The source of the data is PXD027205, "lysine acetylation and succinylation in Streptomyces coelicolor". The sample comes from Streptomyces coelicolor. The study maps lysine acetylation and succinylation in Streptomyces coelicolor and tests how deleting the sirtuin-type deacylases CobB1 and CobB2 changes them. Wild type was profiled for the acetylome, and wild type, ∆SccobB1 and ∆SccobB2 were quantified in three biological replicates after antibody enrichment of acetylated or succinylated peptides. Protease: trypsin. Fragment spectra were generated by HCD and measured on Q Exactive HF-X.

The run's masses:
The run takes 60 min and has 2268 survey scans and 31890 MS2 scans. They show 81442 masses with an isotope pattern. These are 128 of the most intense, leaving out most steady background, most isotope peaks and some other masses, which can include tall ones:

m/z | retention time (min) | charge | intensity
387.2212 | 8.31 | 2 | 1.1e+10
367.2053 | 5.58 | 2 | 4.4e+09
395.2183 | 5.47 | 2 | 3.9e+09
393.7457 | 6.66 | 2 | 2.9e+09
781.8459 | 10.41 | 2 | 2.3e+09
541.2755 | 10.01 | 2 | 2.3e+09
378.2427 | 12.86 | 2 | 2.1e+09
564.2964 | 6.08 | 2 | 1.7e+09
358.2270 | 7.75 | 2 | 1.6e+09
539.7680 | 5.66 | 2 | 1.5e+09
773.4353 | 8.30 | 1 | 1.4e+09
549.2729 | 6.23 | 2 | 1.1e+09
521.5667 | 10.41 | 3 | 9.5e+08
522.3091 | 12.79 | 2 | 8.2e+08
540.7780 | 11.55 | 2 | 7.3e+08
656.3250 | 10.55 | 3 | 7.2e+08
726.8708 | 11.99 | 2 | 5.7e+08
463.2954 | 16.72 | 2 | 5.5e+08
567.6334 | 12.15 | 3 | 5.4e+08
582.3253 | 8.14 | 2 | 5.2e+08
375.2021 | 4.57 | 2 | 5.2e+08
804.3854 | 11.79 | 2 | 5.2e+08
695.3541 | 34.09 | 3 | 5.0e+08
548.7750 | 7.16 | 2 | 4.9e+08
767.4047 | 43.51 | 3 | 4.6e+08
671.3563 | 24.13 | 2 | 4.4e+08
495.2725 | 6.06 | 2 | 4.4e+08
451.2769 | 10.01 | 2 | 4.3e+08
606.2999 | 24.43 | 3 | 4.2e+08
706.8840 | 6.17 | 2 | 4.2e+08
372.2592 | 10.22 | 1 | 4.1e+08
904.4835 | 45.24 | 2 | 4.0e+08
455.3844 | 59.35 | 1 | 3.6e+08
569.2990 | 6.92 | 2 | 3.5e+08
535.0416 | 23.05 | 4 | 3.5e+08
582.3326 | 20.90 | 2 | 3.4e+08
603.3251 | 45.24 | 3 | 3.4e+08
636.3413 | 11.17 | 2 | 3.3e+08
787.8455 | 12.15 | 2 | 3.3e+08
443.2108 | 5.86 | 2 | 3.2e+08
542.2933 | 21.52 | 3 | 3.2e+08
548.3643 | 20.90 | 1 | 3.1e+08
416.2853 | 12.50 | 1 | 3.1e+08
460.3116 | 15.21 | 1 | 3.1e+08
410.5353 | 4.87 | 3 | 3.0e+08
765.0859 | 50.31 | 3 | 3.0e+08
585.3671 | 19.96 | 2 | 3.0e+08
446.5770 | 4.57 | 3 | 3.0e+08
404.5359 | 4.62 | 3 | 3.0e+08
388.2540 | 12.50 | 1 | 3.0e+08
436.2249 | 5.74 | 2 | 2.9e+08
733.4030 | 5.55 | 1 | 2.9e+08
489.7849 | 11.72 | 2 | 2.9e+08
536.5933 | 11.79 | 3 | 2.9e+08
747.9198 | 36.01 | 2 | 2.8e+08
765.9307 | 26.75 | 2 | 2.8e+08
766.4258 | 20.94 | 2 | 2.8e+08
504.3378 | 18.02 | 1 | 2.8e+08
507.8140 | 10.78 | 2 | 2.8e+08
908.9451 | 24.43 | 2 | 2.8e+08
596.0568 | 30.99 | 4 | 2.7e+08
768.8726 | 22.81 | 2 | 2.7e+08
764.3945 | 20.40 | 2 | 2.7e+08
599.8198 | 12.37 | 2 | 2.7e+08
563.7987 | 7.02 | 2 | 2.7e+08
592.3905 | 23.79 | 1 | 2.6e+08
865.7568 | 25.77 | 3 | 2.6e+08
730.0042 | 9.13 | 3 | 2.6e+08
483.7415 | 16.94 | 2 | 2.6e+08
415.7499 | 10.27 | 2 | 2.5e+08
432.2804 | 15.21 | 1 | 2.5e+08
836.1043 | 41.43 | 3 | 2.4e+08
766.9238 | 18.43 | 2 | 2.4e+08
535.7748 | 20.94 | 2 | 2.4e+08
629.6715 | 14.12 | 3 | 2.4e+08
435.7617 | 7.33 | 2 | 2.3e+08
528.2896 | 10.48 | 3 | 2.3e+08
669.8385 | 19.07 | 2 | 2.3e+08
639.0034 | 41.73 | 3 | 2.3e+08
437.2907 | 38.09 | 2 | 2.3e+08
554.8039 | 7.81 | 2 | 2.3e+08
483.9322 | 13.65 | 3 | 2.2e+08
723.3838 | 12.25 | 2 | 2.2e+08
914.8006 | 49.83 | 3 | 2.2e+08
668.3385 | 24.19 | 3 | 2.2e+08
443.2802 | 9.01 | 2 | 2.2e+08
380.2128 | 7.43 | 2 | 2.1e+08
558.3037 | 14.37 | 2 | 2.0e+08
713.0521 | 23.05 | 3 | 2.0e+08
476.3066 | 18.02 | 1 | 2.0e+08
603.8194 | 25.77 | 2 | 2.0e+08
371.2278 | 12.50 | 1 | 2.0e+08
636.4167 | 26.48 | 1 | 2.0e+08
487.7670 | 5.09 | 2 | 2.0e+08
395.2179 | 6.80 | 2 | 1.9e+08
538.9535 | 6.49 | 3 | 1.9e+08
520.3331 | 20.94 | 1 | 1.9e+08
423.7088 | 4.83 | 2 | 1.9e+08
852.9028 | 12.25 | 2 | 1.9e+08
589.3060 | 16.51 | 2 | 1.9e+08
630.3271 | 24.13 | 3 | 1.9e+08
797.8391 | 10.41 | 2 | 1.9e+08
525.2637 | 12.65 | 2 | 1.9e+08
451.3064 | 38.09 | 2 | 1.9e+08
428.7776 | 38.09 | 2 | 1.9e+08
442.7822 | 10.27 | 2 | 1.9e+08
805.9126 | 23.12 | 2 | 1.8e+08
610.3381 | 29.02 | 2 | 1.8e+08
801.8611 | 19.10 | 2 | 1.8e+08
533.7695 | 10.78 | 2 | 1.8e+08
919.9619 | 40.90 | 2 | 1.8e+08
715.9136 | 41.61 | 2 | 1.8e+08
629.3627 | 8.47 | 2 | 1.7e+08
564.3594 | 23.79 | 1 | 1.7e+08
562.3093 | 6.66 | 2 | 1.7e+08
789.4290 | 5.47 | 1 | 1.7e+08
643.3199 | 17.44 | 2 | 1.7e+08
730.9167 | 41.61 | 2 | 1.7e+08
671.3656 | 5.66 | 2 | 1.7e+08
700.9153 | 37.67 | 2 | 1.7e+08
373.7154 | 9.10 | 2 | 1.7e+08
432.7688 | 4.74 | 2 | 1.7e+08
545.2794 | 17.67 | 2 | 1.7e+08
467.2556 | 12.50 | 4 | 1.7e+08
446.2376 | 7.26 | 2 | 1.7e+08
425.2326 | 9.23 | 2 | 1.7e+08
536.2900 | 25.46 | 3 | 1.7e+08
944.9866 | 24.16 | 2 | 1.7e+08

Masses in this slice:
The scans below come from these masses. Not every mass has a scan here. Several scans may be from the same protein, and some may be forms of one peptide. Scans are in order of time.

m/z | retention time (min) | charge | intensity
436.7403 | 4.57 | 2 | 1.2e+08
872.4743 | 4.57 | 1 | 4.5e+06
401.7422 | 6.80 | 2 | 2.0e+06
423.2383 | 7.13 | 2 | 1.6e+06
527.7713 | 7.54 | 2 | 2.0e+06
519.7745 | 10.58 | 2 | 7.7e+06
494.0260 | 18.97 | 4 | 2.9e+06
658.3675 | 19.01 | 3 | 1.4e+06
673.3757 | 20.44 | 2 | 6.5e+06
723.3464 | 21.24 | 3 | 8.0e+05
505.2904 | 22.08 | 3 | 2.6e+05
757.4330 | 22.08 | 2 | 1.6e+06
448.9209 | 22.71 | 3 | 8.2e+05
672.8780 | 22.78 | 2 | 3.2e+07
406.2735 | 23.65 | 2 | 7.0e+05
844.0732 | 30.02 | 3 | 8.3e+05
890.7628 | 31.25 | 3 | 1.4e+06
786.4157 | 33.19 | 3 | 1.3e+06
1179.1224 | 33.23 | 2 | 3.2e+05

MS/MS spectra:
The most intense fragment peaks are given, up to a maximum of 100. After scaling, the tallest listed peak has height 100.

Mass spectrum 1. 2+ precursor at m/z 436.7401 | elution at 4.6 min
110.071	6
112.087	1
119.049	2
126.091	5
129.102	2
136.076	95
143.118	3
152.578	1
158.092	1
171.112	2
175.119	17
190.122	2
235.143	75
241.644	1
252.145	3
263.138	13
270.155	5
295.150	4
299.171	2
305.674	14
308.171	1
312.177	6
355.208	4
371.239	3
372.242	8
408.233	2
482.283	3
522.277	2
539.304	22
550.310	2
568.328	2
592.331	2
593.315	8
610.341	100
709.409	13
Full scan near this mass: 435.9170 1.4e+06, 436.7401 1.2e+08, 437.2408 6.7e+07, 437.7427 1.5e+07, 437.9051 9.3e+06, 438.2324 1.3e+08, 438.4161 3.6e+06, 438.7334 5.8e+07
Assigned peaks: imm. H 110.071; imm. R-NH3 112.087; imm. K(ac)-NH3 126.091; imm. Y 136.076; imm. K(ac) 143.118; y1-NH3 158.092; int. VA 171.112; y1 175.119; a2 235.143; b2 263.138; y4^2 270.155; y2-NH3 295.150; int. AGK[Acetyl] 299.171; y5^2 305.674; int. K[Acetyl]H 308.171; y2 312.177; y6^2 355.208; y3 482.283; y4-NH3 522.277; y4 539.304; y5-NH3 593.315; y5 610.341; y6 709.409
Peptide: YVAGK[Acetyl]HR
Chance of being right: 0.99
Protein: Bifunctional protein FolD (folD, Q9K3J6)

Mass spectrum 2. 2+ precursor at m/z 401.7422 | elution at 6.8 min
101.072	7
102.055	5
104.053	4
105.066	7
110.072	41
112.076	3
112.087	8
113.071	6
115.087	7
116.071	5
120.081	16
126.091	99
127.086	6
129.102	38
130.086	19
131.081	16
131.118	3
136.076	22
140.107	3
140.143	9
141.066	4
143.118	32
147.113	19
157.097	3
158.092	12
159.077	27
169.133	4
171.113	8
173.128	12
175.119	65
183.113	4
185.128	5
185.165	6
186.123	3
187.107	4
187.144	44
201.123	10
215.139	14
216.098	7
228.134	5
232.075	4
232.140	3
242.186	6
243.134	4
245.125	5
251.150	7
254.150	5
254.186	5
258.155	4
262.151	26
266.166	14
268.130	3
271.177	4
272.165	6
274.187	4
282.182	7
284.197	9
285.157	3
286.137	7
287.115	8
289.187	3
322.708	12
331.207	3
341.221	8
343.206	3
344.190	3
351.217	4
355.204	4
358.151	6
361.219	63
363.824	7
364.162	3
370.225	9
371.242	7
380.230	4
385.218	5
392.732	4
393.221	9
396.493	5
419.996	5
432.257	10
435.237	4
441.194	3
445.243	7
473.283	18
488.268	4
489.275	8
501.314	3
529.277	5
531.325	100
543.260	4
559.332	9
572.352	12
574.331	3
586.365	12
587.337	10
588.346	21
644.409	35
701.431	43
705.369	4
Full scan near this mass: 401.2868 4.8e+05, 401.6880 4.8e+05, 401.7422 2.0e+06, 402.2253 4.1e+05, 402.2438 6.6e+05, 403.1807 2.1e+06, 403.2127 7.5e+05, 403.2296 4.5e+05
Assigned peaks: imm. R-NH3 112.087; imm. K(ac)-NH3 126.091; a2 131.081; b2-H2O 141.066; imm. K(ac) 143.118; y1-NH3 158.092; b2 159.077; y1 175.119; y2-NH3 245.125; b3-H2O 254.150; y2 262.151; y4^2 266.166; y5^2 322.708; int. GLK[Acetyl] 341.221; y3-H2O 343.206; y3-NH3 344.190; y6^2 351.217; y3 361.219; y4 531.325; y5 644.409; y6 701.431
Peptide: TGLK[Acetyl]VSR
Chance of being right: 0.95
Protein: Oxidoreductase (SCO4352, Q9F2Z5)

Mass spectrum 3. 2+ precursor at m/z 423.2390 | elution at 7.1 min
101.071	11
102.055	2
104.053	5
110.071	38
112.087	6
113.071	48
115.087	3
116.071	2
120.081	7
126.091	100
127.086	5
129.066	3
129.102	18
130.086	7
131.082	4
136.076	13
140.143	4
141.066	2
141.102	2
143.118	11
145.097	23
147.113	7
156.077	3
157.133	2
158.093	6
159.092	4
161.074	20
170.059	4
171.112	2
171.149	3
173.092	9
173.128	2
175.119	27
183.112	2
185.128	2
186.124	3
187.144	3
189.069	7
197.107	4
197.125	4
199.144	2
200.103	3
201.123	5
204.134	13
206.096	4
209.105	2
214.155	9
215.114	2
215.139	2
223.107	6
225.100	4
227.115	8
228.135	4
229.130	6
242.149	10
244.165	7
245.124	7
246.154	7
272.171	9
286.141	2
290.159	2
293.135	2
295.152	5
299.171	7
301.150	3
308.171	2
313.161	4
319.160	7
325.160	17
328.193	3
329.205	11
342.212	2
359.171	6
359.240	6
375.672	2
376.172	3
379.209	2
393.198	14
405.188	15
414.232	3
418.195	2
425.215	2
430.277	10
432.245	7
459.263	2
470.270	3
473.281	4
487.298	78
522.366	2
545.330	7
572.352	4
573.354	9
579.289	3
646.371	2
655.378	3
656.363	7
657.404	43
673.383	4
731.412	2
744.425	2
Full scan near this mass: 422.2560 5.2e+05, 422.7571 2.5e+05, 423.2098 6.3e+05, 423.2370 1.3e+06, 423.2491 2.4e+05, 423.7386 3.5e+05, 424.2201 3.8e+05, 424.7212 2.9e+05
Assigned peaks: imm. Q 101.071; y1-H2O 129.102; y1-NH3 130.086; a2 145.097; y1 147.113; b2 173.092; y2-H2O 186.124; y2 204.134; b3 301.150; y3 319.160; y6-H2O^2 328.193; b4 414.232; y4 432.245; y5 545.330; y6-H2O 655.378; y6-NH3 656.363; y6 673.383; y7 744.425
Peptide: TAQILDGK
Chance of being right: 0.90
Protein: Bifunctional protein FolD (folD, Q9K3J6)

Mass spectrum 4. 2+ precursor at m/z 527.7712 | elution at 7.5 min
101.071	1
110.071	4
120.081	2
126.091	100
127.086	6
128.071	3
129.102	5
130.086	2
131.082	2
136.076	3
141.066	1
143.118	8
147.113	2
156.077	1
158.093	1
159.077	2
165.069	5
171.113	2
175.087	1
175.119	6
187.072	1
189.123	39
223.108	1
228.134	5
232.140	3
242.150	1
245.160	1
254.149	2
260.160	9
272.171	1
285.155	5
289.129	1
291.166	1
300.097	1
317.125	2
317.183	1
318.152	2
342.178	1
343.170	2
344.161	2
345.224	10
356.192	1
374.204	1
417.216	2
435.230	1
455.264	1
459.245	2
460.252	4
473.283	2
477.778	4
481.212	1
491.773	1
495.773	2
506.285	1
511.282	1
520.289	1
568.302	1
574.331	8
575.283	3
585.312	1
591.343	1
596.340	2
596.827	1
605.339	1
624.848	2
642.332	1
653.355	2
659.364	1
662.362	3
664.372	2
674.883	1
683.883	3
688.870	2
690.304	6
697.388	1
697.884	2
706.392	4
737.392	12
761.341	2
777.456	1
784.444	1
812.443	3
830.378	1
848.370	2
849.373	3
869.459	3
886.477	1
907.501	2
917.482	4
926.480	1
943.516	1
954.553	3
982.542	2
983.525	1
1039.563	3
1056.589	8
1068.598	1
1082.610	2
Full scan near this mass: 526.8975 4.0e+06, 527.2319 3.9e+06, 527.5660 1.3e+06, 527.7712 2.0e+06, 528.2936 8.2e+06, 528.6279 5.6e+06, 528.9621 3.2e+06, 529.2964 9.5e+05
Assigned peaks: imm. Q 101.071; imm. K(ac)-NH3 126.091; imm. Y 136.076; imm. K(ac) 143.118; y1-NH3 158.093; y1 175.119; y2 232.140; b2-CH4SO 254.149; b2 318.152; y3 345.224; b3-CH4SO 417.216; y4 473.283; b3 481.212; prec-CH4SO^2 495.773; y5 574.331; y6 737.392; y7 907.501
Peptide: M[Oxidation]K[Acetyl]YTQLGR
Chance of being right: 0.90
Protein: Oxidoreductase (SCO4352, Q9F2Z5)

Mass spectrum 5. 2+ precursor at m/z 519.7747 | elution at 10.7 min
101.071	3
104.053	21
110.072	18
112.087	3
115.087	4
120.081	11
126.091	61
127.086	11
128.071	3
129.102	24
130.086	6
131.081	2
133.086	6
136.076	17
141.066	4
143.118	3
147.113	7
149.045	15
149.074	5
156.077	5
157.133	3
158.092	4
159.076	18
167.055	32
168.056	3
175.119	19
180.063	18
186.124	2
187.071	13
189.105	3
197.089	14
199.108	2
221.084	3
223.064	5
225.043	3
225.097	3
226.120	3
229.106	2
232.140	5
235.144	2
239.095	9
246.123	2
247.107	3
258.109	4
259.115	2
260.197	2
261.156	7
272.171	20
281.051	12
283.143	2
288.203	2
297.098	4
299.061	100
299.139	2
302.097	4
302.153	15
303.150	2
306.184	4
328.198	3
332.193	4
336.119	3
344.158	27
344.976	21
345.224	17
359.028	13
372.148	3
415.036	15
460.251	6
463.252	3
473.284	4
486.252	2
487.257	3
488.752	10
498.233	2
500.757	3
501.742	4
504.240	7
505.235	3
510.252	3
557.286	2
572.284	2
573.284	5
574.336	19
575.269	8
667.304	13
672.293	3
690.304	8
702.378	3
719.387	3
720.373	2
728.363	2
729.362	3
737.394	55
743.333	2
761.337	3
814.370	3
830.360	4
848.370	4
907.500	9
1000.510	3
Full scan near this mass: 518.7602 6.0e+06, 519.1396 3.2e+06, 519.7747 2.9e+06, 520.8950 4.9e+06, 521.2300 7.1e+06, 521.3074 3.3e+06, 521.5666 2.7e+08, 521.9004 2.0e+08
Compared with scan 4, this peptide measures about 15.99 Da lighter. Shared peaks include that scan's y1, y2, y3, y4, y5, y6 and y7. Moved by the same mass: that scan's b2 to 302.153.
Assigned peaks: imm. Q 101.071; imm. M 104.053; imm. R-NH3 112.087; imm. K(ac)-NH3 126.091; imm. Y 136.076; imm. K(ac) 143.118; y1-NH3 158.092; y1 175.119; y2 232.140; b2 302.153; y3-NH3 328.198; y3 345.224; y4 473.284; y5 574.336; y6-H2O 719.387; y6-NH3 720.373; y6 737.394; y7 907.500
Peptide: MK[Acetyl]YTQLGR
Chance of being right: 0.99
Protein: Oxidoreductase (SCO4352, Q9F2Z5)

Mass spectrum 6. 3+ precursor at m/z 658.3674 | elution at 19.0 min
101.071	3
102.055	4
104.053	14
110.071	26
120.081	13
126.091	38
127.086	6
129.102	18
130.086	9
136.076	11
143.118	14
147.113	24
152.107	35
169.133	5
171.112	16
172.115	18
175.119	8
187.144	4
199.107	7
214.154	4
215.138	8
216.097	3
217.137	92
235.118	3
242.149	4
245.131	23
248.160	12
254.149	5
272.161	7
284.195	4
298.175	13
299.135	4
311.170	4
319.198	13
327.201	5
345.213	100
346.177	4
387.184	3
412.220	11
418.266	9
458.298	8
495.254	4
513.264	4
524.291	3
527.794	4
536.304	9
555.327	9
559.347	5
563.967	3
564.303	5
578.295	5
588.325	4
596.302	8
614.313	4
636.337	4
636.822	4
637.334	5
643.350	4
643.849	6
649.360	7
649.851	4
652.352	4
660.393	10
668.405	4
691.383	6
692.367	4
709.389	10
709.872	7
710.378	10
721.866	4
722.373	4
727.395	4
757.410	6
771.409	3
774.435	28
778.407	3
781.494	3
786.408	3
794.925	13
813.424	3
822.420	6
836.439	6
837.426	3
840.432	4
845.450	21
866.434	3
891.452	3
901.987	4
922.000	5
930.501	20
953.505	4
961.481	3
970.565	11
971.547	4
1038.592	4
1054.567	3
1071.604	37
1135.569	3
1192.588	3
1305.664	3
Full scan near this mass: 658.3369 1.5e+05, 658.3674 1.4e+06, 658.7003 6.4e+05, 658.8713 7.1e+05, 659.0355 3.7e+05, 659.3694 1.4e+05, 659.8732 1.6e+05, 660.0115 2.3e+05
Assigned peaks: imm. Q 101.071; imm. E 102.055; imm. H 110.071; imm. K(ac)-NH3 126.091; y1-H2O 129.102; y1-NH3 130.086; a2 143.118; y1 147.113; b2 171.112; int. GLT-H2O 254.149; int. GLT 272.161; b3 284.195; y3 319.198; int. TK[Acetyl]D 387.184; y4 418.266; y5 555.327; y14^3 563.967; y14^3+i 564.303; y10^2 588.325; y11-H2O^2 643.350; y11-NH3^2 643.849; y11^2 652.352; y6 668.405; b12^2 709.872; b12^2+i 710.378; b13^2 778.407; y7 781.494; y13-NH3^2 786.408; y13^2 794.925; y14-H2O^2 836.439; y14^2 845.450; y15^2 901.987; y16-NH3^2 922.000; y16^2 930.501; y9 1038.592; b10 1192.588; b11 1305.664
Peptide: LGLTK[Acetyl]DQHEQLLHVTAK
Chance of being right: 0.98
Protein: Secreted protein (SCO6828, Q9L1V7)

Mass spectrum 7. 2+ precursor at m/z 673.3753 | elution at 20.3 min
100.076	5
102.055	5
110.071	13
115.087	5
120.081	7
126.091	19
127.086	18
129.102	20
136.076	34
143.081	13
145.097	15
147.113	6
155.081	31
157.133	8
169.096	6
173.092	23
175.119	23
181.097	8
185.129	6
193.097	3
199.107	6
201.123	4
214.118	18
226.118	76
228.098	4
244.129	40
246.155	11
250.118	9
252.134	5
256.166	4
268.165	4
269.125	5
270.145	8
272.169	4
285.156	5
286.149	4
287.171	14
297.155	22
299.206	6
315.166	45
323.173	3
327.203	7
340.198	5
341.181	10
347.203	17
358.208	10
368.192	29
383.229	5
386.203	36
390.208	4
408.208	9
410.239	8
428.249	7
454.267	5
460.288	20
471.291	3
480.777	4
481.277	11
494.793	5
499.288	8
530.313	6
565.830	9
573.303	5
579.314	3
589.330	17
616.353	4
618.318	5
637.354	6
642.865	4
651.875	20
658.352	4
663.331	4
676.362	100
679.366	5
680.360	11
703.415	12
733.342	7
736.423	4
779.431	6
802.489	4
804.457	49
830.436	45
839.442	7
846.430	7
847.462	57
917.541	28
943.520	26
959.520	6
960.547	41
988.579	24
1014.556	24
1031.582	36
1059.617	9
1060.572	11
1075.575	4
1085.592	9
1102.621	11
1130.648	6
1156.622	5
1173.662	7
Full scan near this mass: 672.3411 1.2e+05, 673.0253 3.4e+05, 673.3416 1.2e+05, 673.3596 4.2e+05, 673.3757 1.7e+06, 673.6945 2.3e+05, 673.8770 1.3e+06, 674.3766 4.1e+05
Assigned peaks: imm. E 102.055; int. AA-CO 115.087; int. AA 143.081; a2 145.097; b2-H2O 155.081; int. AI-CO 157.133; b2 173.092; y1 175.119; int. AI 185.129; int. AAA 214.118; b3-H2O 226.118; b3 244.129; y2 246.155; int. AAI 256.166; a4 287.171; b4-H2O 297.155; b4 315.166; int. AAAI 327.203; y3 347.203; a5 358.208; b5-H2O 368.192; b5 386.203; y4 460.288; a6 471.291; y8^2 480.777; b6-H2O 481.277; b6 499.288; y5 589.330; y6-H2O 658.352; y6 676.362; y7-NH3 830.436; y7 847.462; y8-NH3 943.520; y8 960.547; y9-NH3 1014.556; y9 1031.582; y10-NH3 1085.592; y10 1102.621; y11-NH3 1156.622; y11 1173.662
Peptide: ATAAAIK[Carbamyl]SELTAR
Chance of being right: 0.90
Protein: Bifunctional protein FolD (folD, Q9K3J6)

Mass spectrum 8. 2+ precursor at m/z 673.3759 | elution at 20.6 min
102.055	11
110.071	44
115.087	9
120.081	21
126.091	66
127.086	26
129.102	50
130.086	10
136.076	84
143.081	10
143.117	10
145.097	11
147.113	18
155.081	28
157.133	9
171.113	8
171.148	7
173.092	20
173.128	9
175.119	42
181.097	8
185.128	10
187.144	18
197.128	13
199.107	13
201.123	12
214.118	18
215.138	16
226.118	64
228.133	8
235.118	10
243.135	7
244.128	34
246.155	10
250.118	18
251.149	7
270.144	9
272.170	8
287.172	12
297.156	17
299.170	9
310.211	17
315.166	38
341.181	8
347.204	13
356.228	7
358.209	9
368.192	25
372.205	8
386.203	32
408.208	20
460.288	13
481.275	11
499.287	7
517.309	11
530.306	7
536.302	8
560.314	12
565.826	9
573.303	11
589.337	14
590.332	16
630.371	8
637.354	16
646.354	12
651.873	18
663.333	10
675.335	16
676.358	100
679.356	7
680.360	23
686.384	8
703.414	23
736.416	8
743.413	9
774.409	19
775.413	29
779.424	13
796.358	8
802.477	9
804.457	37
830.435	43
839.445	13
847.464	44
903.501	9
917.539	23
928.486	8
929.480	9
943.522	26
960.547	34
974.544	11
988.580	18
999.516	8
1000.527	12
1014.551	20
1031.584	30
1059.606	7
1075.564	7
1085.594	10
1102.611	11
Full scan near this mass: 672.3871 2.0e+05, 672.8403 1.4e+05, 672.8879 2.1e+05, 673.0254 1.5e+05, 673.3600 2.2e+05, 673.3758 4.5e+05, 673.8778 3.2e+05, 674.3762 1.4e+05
The same precursor as scan 7 and at about the same time. Shared peaks include that scan's y2, y3, y4, y6, y7, y8, y9 and y10.
Assigned peaks: imm. E 102.055; a2 145.097; b2-H2O 155.081; b2 173.092; y1 175.119; int. AAA 214.118; b3-H2O 226.118; b3 244.128; y2 246.155; a4 287.172; b4-H2O 297.156; b4 315.166; y3 347.204; int. AIK[Carbamyl] 356.228; a5 358.209; b5-H2O 368.192; b5 386.203; y4 460.288; b6-H2O 481.275; b6 499.287; y6 676.358; y7-NH3 830.435; y7 847.464; y8-NH3 943.522; y8 960.547; y9-NH3 1014.551; y9 1031.584; y10-NH3 1085.594; y10 1102.611
Peptide: ATAAAIK[Carbamyl]SELTAR
Chance of being right: 0.90
Protein: Bifunctional protein FolD (folD, Q9K3J6)

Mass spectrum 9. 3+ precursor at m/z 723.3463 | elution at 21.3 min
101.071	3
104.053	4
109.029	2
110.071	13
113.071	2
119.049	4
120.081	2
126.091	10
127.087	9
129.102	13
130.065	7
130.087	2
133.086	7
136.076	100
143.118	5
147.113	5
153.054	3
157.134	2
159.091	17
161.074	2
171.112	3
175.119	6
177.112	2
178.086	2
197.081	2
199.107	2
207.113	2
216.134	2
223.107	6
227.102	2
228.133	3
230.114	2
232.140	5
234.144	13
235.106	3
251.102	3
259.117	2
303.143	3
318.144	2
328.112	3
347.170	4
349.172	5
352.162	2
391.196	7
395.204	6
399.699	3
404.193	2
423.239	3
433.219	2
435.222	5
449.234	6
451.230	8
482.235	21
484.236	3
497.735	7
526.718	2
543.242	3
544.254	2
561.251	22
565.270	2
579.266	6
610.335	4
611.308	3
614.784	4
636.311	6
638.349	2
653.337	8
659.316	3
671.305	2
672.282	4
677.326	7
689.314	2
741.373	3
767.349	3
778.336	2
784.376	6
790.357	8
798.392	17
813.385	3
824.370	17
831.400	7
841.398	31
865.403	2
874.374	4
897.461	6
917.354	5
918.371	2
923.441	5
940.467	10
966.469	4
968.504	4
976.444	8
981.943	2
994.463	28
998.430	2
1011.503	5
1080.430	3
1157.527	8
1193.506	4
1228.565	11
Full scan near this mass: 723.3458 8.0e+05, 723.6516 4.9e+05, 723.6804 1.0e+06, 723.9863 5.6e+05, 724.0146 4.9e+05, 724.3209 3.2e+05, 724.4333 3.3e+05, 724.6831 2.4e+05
Assigned peaks: imm. M 104.053; imm. H 110.071; imm. Y 136.076; int. AV-CO 143.118; int. AV 171.112; y1 175.119; int. PE-CO 199.107; int. YA-CO 207.113; int. SY-CO 223.107; int. PE 227.102; int. AVG 228.133; y2 232.140; int. YA 235.106; int. SY 251.102; int. PGY 318.144; int. YAVG 391.196; y3 395.204; b4-H2O 433.219; b4 451.230; y4 482.235; b9^2 497.735; b10^2 579.266; b11^2 614.784; y5-NH3 636.311; y5 653.337; b6-H2O 659.316; b6 677.326; y12-NH3^2 689.314; y6-NH3 767.349; y6 784.376; b8-H2O 813.385; y7-NH3 824.370; b8 831.400; y7 841.398; y8-NH3 923.441; y8 940.467; a9 966.469; b9-H2O 976.444; b9 994.463; y9 1011.503; b10 1157.527; b11 1228.565
Peptide: ELAHPEPGYYAVGMK[Carbamyl]SYGR
Chance of being right: 0.90
Protein: Secreted protein (SCO6828, Q9L1V7)

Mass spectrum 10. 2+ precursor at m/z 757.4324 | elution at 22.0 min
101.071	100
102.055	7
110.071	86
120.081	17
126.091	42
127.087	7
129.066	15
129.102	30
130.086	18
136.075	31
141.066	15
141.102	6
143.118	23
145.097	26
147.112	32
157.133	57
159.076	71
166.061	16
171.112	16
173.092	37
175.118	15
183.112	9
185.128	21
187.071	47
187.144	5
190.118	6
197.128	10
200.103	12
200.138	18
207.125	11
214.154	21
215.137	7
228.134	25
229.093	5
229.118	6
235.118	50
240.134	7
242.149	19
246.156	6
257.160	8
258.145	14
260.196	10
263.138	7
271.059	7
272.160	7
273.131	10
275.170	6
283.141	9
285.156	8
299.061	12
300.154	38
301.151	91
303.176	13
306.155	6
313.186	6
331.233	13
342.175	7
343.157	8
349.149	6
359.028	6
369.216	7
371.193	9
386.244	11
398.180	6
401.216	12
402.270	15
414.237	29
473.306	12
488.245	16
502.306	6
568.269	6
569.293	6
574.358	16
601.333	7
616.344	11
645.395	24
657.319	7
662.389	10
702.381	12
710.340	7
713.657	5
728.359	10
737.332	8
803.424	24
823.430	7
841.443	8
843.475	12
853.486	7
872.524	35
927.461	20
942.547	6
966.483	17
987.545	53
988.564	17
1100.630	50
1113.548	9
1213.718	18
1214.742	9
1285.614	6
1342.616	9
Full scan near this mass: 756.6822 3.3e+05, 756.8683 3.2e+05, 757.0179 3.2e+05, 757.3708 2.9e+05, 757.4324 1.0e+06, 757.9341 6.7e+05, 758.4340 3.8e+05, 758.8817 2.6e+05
Against scan 3, this peptide measures about 668.39 Da heavier. Recurring here: that scan's b2, b3, b4 and y1. Moved by the same mass: that scan's y2 to 872.524 (y9 here), y3 to 987.545 (y10 here), y4 to 1100.630 (y11 here), y5 to 1213.718 (y12 here).
Assigned peaks: imm. Q 101.071; imm. K(ac)-NH3 126.091; y1-H2O 129.102; y1-NH3 130.086; imm. K(ac) 143.118; a2 145.097; y1 147.112; b2 173.092; y2 260.196; b3-H2O 283.141; b3 301.151; int. AQI 313.186; y3 331.233; y4 402.270; b4 414.237; y5 473.306; y6 574.358; y7 645.395; y13-H2O^2 662.389; y9 872.524; y10 987.545; y11 1100.630; y12 1213.718
Peptide: TAQILDGK[Acetyl]ATAAAIK
Chance of being right: 0.99
Protein: Bifunctional protein FolD (folD, Q9K3J6)

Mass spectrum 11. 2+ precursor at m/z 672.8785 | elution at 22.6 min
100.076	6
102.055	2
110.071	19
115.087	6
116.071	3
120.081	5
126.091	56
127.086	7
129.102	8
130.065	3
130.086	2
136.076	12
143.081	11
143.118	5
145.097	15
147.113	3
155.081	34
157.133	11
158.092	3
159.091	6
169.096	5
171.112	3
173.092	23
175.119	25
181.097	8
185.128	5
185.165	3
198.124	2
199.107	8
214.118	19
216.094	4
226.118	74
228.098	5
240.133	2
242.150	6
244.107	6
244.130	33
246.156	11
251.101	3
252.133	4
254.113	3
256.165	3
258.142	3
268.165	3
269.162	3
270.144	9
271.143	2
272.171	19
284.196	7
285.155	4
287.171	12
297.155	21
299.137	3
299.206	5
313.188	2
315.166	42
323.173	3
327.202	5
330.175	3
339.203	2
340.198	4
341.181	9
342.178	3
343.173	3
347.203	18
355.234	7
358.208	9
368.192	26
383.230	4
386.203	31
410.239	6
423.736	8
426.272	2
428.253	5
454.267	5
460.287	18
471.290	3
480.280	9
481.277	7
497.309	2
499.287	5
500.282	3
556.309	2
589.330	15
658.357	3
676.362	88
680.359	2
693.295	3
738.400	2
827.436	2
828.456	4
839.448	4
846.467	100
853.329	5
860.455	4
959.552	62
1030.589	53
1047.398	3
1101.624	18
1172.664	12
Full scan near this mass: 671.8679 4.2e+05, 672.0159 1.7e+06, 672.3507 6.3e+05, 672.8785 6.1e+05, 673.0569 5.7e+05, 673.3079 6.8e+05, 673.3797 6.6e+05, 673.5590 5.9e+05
Relative to scan 7, the neutral mass is about 0.99 Da lighter. The peaks in common include scan 7's b5, b6, y1, y2, y3, y4, y5 and y6. Shifted by that mass, divided by the ion's charge: that scan's y7 to 846.467, y8 to 959.552, y8^2 to 480.280, y9 to 1030.589, y10 to 1101.624.
Assigned peaks: imm. E 102.055; int. AA-CO 115.087; imm. K(ac)-NH3 126.091; int. AA 143.081; imm. K(ac) 143.118; a2 145.097; b2-H2O 155.081; int. AI-CO 157.133; y1-NH3 158.092; b2 173.092; y1 175.119; int. AI 185.128; int. AAA 214.118; b3-H2O 226.118; b3 244.130; y2 246.156; int. AAI 256.165; int. IK[Acetyl] 284.196; a4 287.171; b4-H2O 297.155; b4 315.166; int. AAAI 327.202; y3-NH3 330.175; y3 347.203; int. AIK[Acetyl] 355.234; a5 358.208; b5-H2O 368.192; b5 386.203; y7^2 423.736; int. AAIK[Acetyl] 426.272; y4 460.287; a6 471.290; y8^2 480.280; b6-H2O 481.277; b6 499.287; y5 589.330; y6-H2O 658.357; y6 676.362; y7-H2O 828.456; y7 846.467; y8 959.552; y9 1030.589; y10 1101.624; y11 1172.664
Peptide: ATAAAIK[Acetyl]SELTAR
Chance of being right: 0.99
Protein: Bifunctional protein FolD (folD, Q9K3J6)

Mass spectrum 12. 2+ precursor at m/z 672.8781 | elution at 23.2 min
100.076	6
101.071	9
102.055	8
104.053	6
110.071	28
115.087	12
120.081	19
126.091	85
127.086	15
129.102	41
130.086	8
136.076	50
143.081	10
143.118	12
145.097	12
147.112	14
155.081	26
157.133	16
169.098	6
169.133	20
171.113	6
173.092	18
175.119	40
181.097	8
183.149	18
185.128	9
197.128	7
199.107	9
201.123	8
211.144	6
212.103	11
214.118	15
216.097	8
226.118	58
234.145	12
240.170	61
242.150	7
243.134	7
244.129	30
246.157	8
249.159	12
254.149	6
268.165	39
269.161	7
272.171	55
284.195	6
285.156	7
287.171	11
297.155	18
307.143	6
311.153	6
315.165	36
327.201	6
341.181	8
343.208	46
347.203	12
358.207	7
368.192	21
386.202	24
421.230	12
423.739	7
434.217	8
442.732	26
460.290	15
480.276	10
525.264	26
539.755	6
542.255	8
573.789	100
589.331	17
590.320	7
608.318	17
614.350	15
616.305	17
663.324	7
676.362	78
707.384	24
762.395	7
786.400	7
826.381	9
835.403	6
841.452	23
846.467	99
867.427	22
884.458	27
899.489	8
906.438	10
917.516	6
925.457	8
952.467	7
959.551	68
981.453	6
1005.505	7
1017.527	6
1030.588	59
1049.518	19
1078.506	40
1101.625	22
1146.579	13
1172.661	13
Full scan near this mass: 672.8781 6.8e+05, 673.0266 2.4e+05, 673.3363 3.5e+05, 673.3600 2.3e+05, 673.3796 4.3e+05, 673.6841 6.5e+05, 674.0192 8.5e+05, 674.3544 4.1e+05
Same precursor as scan 11. The peaks in common include scan 11's y6, y7, y7^2, y8, y8^2, y9, y10 and y11.
Assigned peaks: imm. E 102.055; imm. K(ac)-NH3 126.091; imm. K(ac) 143.118; a2 145.097; b2-H2O 155.081; b2 173.092; y1 175.119; int. AAA 214.118; b3-H2O 226.118; b3 244.129; y2 246.157; a4 287.171; b4-H2O 297.155; b4 315.165; int. AAAI 327.201; y3 347.203; a5 358.207; b5-H2O 368.192; b5 386.202; y7^2 423.739; y4 460.290; y8^2 480.276; y5 589.331; y6 676.362; y7 846.467; y8 959.551; y9 1030.588; y10 1101.625; y11 1172.661
Peptide: ATAAAIK[Acetyl]SELTAR
Chance of being right: 0.99
Protein: Bifunctional protein FolD (folD, Q9K3J6)

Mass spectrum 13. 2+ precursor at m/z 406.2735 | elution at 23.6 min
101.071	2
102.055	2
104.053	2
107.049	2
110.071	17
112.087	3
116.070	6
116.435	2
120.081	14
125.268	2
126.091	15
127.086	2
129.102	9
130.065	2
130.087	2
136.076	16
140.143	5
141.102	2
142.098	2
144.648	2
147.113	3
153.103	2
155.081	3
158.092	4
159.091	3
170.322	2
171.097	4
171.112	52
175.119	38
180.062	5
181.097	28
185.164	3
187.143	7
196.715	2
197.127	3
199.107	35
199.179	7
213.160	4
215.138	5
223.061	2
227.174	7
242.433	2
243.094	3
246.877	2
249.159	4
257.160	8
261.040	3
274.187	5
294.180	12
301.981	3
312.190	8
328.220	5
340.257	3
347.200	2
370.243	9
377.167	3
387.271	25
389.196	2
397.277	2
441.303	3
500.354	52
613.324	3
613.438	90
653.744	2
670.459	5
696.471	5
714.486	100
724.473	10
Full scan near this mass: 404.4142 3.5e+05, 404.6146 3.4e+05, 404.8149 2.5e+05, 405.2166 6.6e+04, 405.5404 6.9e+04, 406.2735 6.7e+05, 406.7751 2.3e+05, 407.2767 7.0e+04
Assigned peaks: imm. R-NH3 112.087; y1-NH3 158.092; a2 171.112; y1 175.119; b2-H2O 181.097; int. LV-CO 185.164; int. TL-CO 187.143; int. TL-H2O 197.127; b2 199.107; int. LI-CO 199.179; int. LV 213.160; int. TL 215.138; int. LI 227.174; y2-NH3 257.160; y2 274.187; b3-H2O 294.180; b3 312.190; int. TLI 328.220; int. LIL 340.257; y3-NH3 370.243; y3 387.271; int. TLIL 441.303; y4 500.354; y5 613.438; y6-H2O 696.471; y6 714.486
Peptide: PTLILVR
Chance of being right: 0.99
Protein: Phosphatase (SCO1666, Q9ADA1)

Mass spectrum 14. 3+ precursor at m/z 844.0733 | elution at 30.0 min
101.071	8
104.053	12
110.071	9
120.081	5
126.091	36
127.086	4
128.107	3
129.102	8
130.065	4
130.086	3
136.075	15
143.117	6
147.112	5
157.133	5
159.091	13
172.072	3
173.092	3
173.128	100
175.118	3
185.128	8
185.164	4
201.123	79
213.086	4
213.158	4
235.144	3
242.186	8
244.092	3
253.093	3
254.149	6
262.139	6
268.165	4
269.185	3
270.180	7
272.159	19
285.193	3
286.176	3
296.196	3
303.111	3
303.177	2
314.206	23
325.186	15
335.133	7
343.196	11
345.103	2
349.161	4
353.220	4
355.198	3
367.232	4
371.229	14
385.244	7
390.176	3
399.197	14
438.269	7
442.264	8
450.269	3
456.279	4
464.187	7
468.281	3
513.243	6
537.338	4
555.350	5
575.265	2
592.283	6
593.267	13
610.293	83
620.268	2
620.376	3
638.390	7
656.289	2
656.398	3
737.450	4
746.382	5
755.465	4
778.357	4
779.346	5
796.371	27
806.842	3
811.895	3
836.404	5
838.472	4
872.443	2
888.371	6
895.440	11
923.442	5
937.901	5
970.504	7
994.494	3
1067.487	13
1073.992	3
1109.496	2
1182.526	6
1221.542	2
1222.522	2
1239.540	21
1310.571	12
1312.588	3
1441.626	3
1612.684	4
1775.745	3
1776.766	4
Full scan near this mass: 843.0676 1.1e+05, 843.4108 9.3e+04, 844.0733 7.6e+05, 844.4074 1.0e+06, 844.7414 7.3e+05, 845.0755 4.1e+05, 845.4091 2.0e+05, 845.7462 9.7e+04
Assigned peaks: imm. M 104.053; imm. H 110.071; imm. K(ac)-NH3 126.091; y1-H2O 129.102; y1-NH3 130.086; imm. Y 136.075; imm. K(ac) 143.117; y1 147.112; int. LA-CO 157.133; imm. W 159.091; int. GN 172.072; int. AT 173.092; a2 173.128; int. LA 185.128; int. VL-CO 185.164; b2 201.123; int. VL 213.158; int. K[Acetyl]V-CO 242.186; int. AGD 244.092; int. HD 253.093; int. TK[Acetyl]-H2O 254.149; y2 262.139; int. LAT-H2O 268.165; int. K[Acetyl]V 270.180; int. TK[Acetyl] 272.159; int. LAT 286.176; b3-H2O 296.196; int. GNM 303.111; b3 314.206; int. ATK[Acetyl]-H2O 325.186; int. YGN 335.133; int. ATK[Acetyl] 343.196; int. GDGD 345.103; int. PNH 349.161; int. TK[Acetyl]V-H2O 353.220; b4-H2O 367.232; int. TK[Acetyl]V 371.229; b4 385.244; y6-NH3^2 390.176; y3 399.197; int. ATK[Acetyl]V 442.264; int. LATK[Acetyl] 456.279; int. PNHD 464.187; b5-H2O 468.281; y4 513.243; y5-H2O 592.283; y5-NH3 593.267; y5 610.293; y11^2 620.268; b6-H2O 638.390; b6 656.398; b7-H2O 737.450; b7 755.465; y6-H2O 778.357; y6-NH3 779.346; y6 796.371; y15^2 806.842; y16^2 888.371; y7 895.440; y17^2 937.901; y9 1067.487; y10 1182.526; y11-NH3 1222.522; y11 1239.540; y12 1310.571; y13 1441.626; y15 1612.684; y16 1775.745
Peptide: TVLATK[Acetyl]VYGNMAGDGDVWPNHDK
Chance of being right: 0.99
Protein: Oxidoreductase (SCO4352, Q9F2Z5)

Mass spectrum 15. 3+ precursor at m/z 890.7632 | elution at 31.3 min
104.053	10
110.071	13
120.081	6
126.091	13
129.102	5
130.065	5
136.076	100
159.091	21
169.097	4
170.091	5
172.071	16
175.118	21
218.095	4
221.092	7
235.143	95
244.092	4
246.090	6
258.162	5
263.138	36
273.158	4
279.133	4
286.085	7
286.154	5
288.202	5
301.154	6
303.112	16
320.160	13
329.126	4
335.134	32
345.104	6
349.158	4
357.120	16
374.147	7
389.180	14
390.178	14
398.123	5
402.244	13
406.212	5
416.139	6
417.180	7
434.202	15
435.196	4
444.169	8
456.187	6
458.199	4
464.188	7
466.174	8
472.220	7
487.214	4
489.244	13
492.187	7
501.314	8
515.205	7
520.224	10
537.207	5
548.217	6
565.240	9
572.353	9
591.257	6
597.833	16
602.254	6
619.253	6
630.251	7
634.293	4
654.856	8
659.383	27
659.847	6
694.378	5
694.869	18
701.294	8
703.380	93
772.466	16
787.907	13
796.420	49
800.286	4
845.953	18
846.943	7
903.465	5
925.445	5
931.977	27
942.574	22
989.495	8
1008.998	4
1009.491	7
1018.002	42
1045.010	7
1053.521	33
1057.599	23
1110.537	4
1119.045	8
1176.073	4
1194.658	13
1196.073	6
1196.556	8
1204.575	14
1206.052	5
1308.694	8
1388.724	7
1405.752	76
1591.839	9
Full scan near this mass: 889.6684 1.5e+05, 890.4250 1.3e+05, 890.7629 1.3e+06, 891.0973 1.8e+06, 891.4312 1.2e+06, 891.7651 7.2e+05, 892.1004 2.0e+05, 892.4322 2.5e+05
Assigned peaks: imm. M 104.053; imm. H 110.071; imm. K(ac)-NH3 126.091; imm. Y 136.076; imm. W 159.091; int. GN 172.071; y1 175.118; int. NM-CO 218.095; int. YG 221.092; a2 235.143; int. AGD 244.092; int. NM 246.090; int. VW-CO 258.162; b2 263.138; int. VW 286.154; y2 288.202; int. GNM 303.112; b3 320.160; int. YGN 335.134; int. GDGD 345.104; int. GNMA 374.147; y3 402.244; b4-NH3 417.180; b4 434.202; int. PNHD 464.188; int. YGNM 466.174; y4 501.314; b5-NH3 548.217; b5 565.240; y5 572.353; y10^2 597.833; b6-NH3 619.253; int. PNHDK[Acetyl] 634.293; y11^2 654.856; y6 659.383; y12-H2O^2 694.378; y12-NH3^2 694.869; y12^2 703.380; y7 772.466; y13-NH3^2 787.907; y13^2 796.420; y14^2 845.953; y15^2 903.465; y16^2 931.977; y8 942.574; y17^2 989.495; y18-H2O^2 1008.998; y18-NH3^2 1009.491; y18^2 1018.002; y19-NH3^2 1045.010; y19^2 1053.521; y9 1057.599; y20-NH3^2 1110.537; y20^2 1119.045; y10 1194.658; y22^2 1204.575; y11 1308.694; y12-NH3 1388.724; y12 1405.752; y13 1591.839
Peptide: VYGNMAGDGDVWPNHDK[Acetyl]LSAVNIR
Chance of being right: 0.99
Protein: Oxidoreductase (SCO4352, Q9F2Z5)

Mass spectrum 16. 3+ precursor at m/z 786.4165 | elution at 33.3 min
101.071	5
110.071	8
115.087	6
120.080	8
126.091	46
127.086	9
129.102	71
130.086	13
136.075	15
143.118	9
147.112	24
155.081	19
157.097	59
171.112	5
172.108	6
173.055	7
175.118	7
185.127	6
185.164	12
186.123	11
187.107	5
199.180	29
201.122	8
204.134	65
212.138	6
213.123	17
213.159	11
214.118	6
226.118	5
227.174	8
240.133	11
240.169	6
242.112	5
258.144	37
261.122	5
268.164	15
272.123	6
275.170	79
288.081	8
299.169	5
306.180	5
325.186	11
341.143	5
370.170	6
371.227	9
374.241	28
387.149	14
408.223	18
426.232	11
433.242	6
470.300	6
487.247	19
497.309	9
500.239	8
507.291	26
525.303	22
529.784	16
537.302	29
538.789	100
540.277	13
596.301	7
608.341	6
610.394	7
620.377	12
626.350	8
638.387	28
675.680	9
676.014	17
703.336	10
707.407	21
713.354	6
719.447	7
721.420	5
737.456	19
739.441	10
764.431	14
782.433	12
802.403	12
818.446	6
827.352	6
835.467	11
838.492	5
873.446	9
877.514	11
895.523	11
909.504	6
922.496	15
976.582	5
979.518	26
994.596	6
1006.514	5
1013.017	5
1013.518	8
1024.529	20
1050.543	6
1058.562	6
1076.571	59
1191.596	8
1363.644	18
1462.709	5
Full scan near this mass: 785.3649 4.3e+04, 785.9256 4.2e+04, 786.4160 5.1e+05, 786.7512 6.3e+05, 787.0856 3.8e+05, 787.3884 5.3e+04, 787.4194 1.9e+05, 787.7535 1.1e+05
Assigned peaks: imm. Q 101.071; imm. K(ac)-NH3 126.091; int. PG-CO 127.086; a2 129.102; y1-NH3 130.086; imm. Y 136.075; imm. K(ac) 143.118; y1 147.112; int. PG 155.081; b2 157.097; int. GL 171.112; int. GD 173.055; int. VL-CO 185.164; y2-H2O 186.123; y2-NH3 187.107; int. VT 201.122; y2 204.134; int. VL 213.159; b3-H2O 240.133; int. PGS 242.112; b3 258.144; int. PGL 268.164; int. VGD 272.123; y3 275.170; int. GDD 288.081; int. QK[Acetyl] 299.169; int. PGLG 325.186; int. PGSQ 370.170; int. LGTV 371.227; y4 374.241; int. VGDD 387.149; int. PGLGT 426.232; int. K[Acetyl]YV 433.242; a6 497.309; b6-H2O 507.291; b6 525.303; y10-H2O^2 529.784; y5 537.302; y10^2 538.789; int. PGSQK[Acetyl] 540.277; y11^2 596.301; int. PGSQK[Acetyl]Y 703.336; y6 707.407; b9-H2O 764.431; b9 782.433; y7-NH3 818.446; y7 835.467; b10-H2O 877.514; b10 895.523; y8 922.496; b11-H2O 976.582; y9 979.518; b11 994.596; y21^2 1050.543; y10-H2O 1058.562; y10 1076.571; y11 1191.596; y13 1363.644; y14 1462.709
Peptide: GVTPGLGTVLVGDDPGSQK[Acetyl]YVAGK
Chance of being right: 0.98
Protein: Bifunctional protein FolD (folD, Q9K3J6)

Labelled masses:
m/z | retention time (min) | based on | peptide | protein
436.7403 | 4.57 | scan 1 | YVAGK[Acetyl]HR | folD
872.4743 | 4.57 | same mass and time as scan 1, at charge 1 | YVAGK[Acetyl]HR | folD
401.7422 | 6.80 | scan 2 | TGLK[Acetyl]VSR | Oxidoreductase (Q9F2Z5)
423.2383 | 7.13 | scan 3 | TAQILDGK | folD
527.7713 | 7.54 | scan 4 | M[Oxidation]K[Acetyl]YTQLGR | Oxidoreductase (Q9F2Z5)
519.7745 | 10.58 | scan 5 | MK[Acetyl]YTQLGR | Oxidoreductase (Q9F2Z5)
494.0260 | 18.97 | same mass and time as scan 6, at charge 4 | LGLTK[Acetyl]DQHEQLLHVTAK | Secreted protein (Q9L1V7)
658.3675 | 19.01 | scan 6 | LGLTK[Acetyl]DQHEQLLHVTAK | Secreted protein (Q9L1V7)
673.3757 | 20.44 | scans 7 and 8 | ATAAAIK[Carbamyl]SELTAR | folD
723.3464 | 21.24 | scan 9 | ELAHPEPGYYAVGMK[Carbamyl]SYGR | Secreted protein (Q9L1V7)
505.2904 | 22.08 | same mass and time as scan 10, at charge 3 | TAQILDGK[Acetyl]ATAAAIK | folD
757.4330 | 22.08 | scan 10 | TAQILDGK[Acetyl]ATAAAIK | folD
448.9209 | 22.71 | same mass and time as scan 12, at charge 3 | ATAAAIK[Acetyl]SELTAR | folD
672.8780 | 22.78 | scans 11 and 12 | ATAAAIK[Acetyl]SELTAR | folD
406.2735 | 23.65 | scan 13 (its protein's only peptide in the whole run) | PTLILVR | Phosphatase (Q9ADA1) (rests on one peptide)
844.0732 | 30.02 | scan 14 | TVLATK[Acetyl]VYGNMAGDGDVWPNHDK | Oxidoreductase (Q9F2Z5)
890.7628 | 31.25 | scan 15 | VYGNMAGDGDVWPNHDK[Acetyl]LSAVNIR | Oxidoreductase (Q9F2Z5)
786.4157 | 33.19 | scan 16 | GVTPGLGTVLVGDDPGSQK[Acetyl]YVAGK | folD
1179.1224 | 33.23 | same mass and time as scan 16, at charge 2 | GVTPGLGTVLVGDDPGSQK[Acetyl]YVAGK | folD

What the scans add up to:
- Scans 1, 3, 7, 8, 10, 11, 12 and 16: 5 peptides of Bifunctional protein FolD (folD, Q9K3J6). These scans cover residues 2-22 and 30-55 of its 284 residues.
- Scans 2, 4, 5, 14 and 15: 4 peptides of Oxidoreductase (SCO4352, Q9F2Z5). These scans cover residues 1-15 and 80-109 of its 330 residues.
- Scans 6 and 9: 2 peptides of Secreted protein (SCO6828, Q9L1V7). These scans cover residues 361-379 and 432-448 of its 493 residues.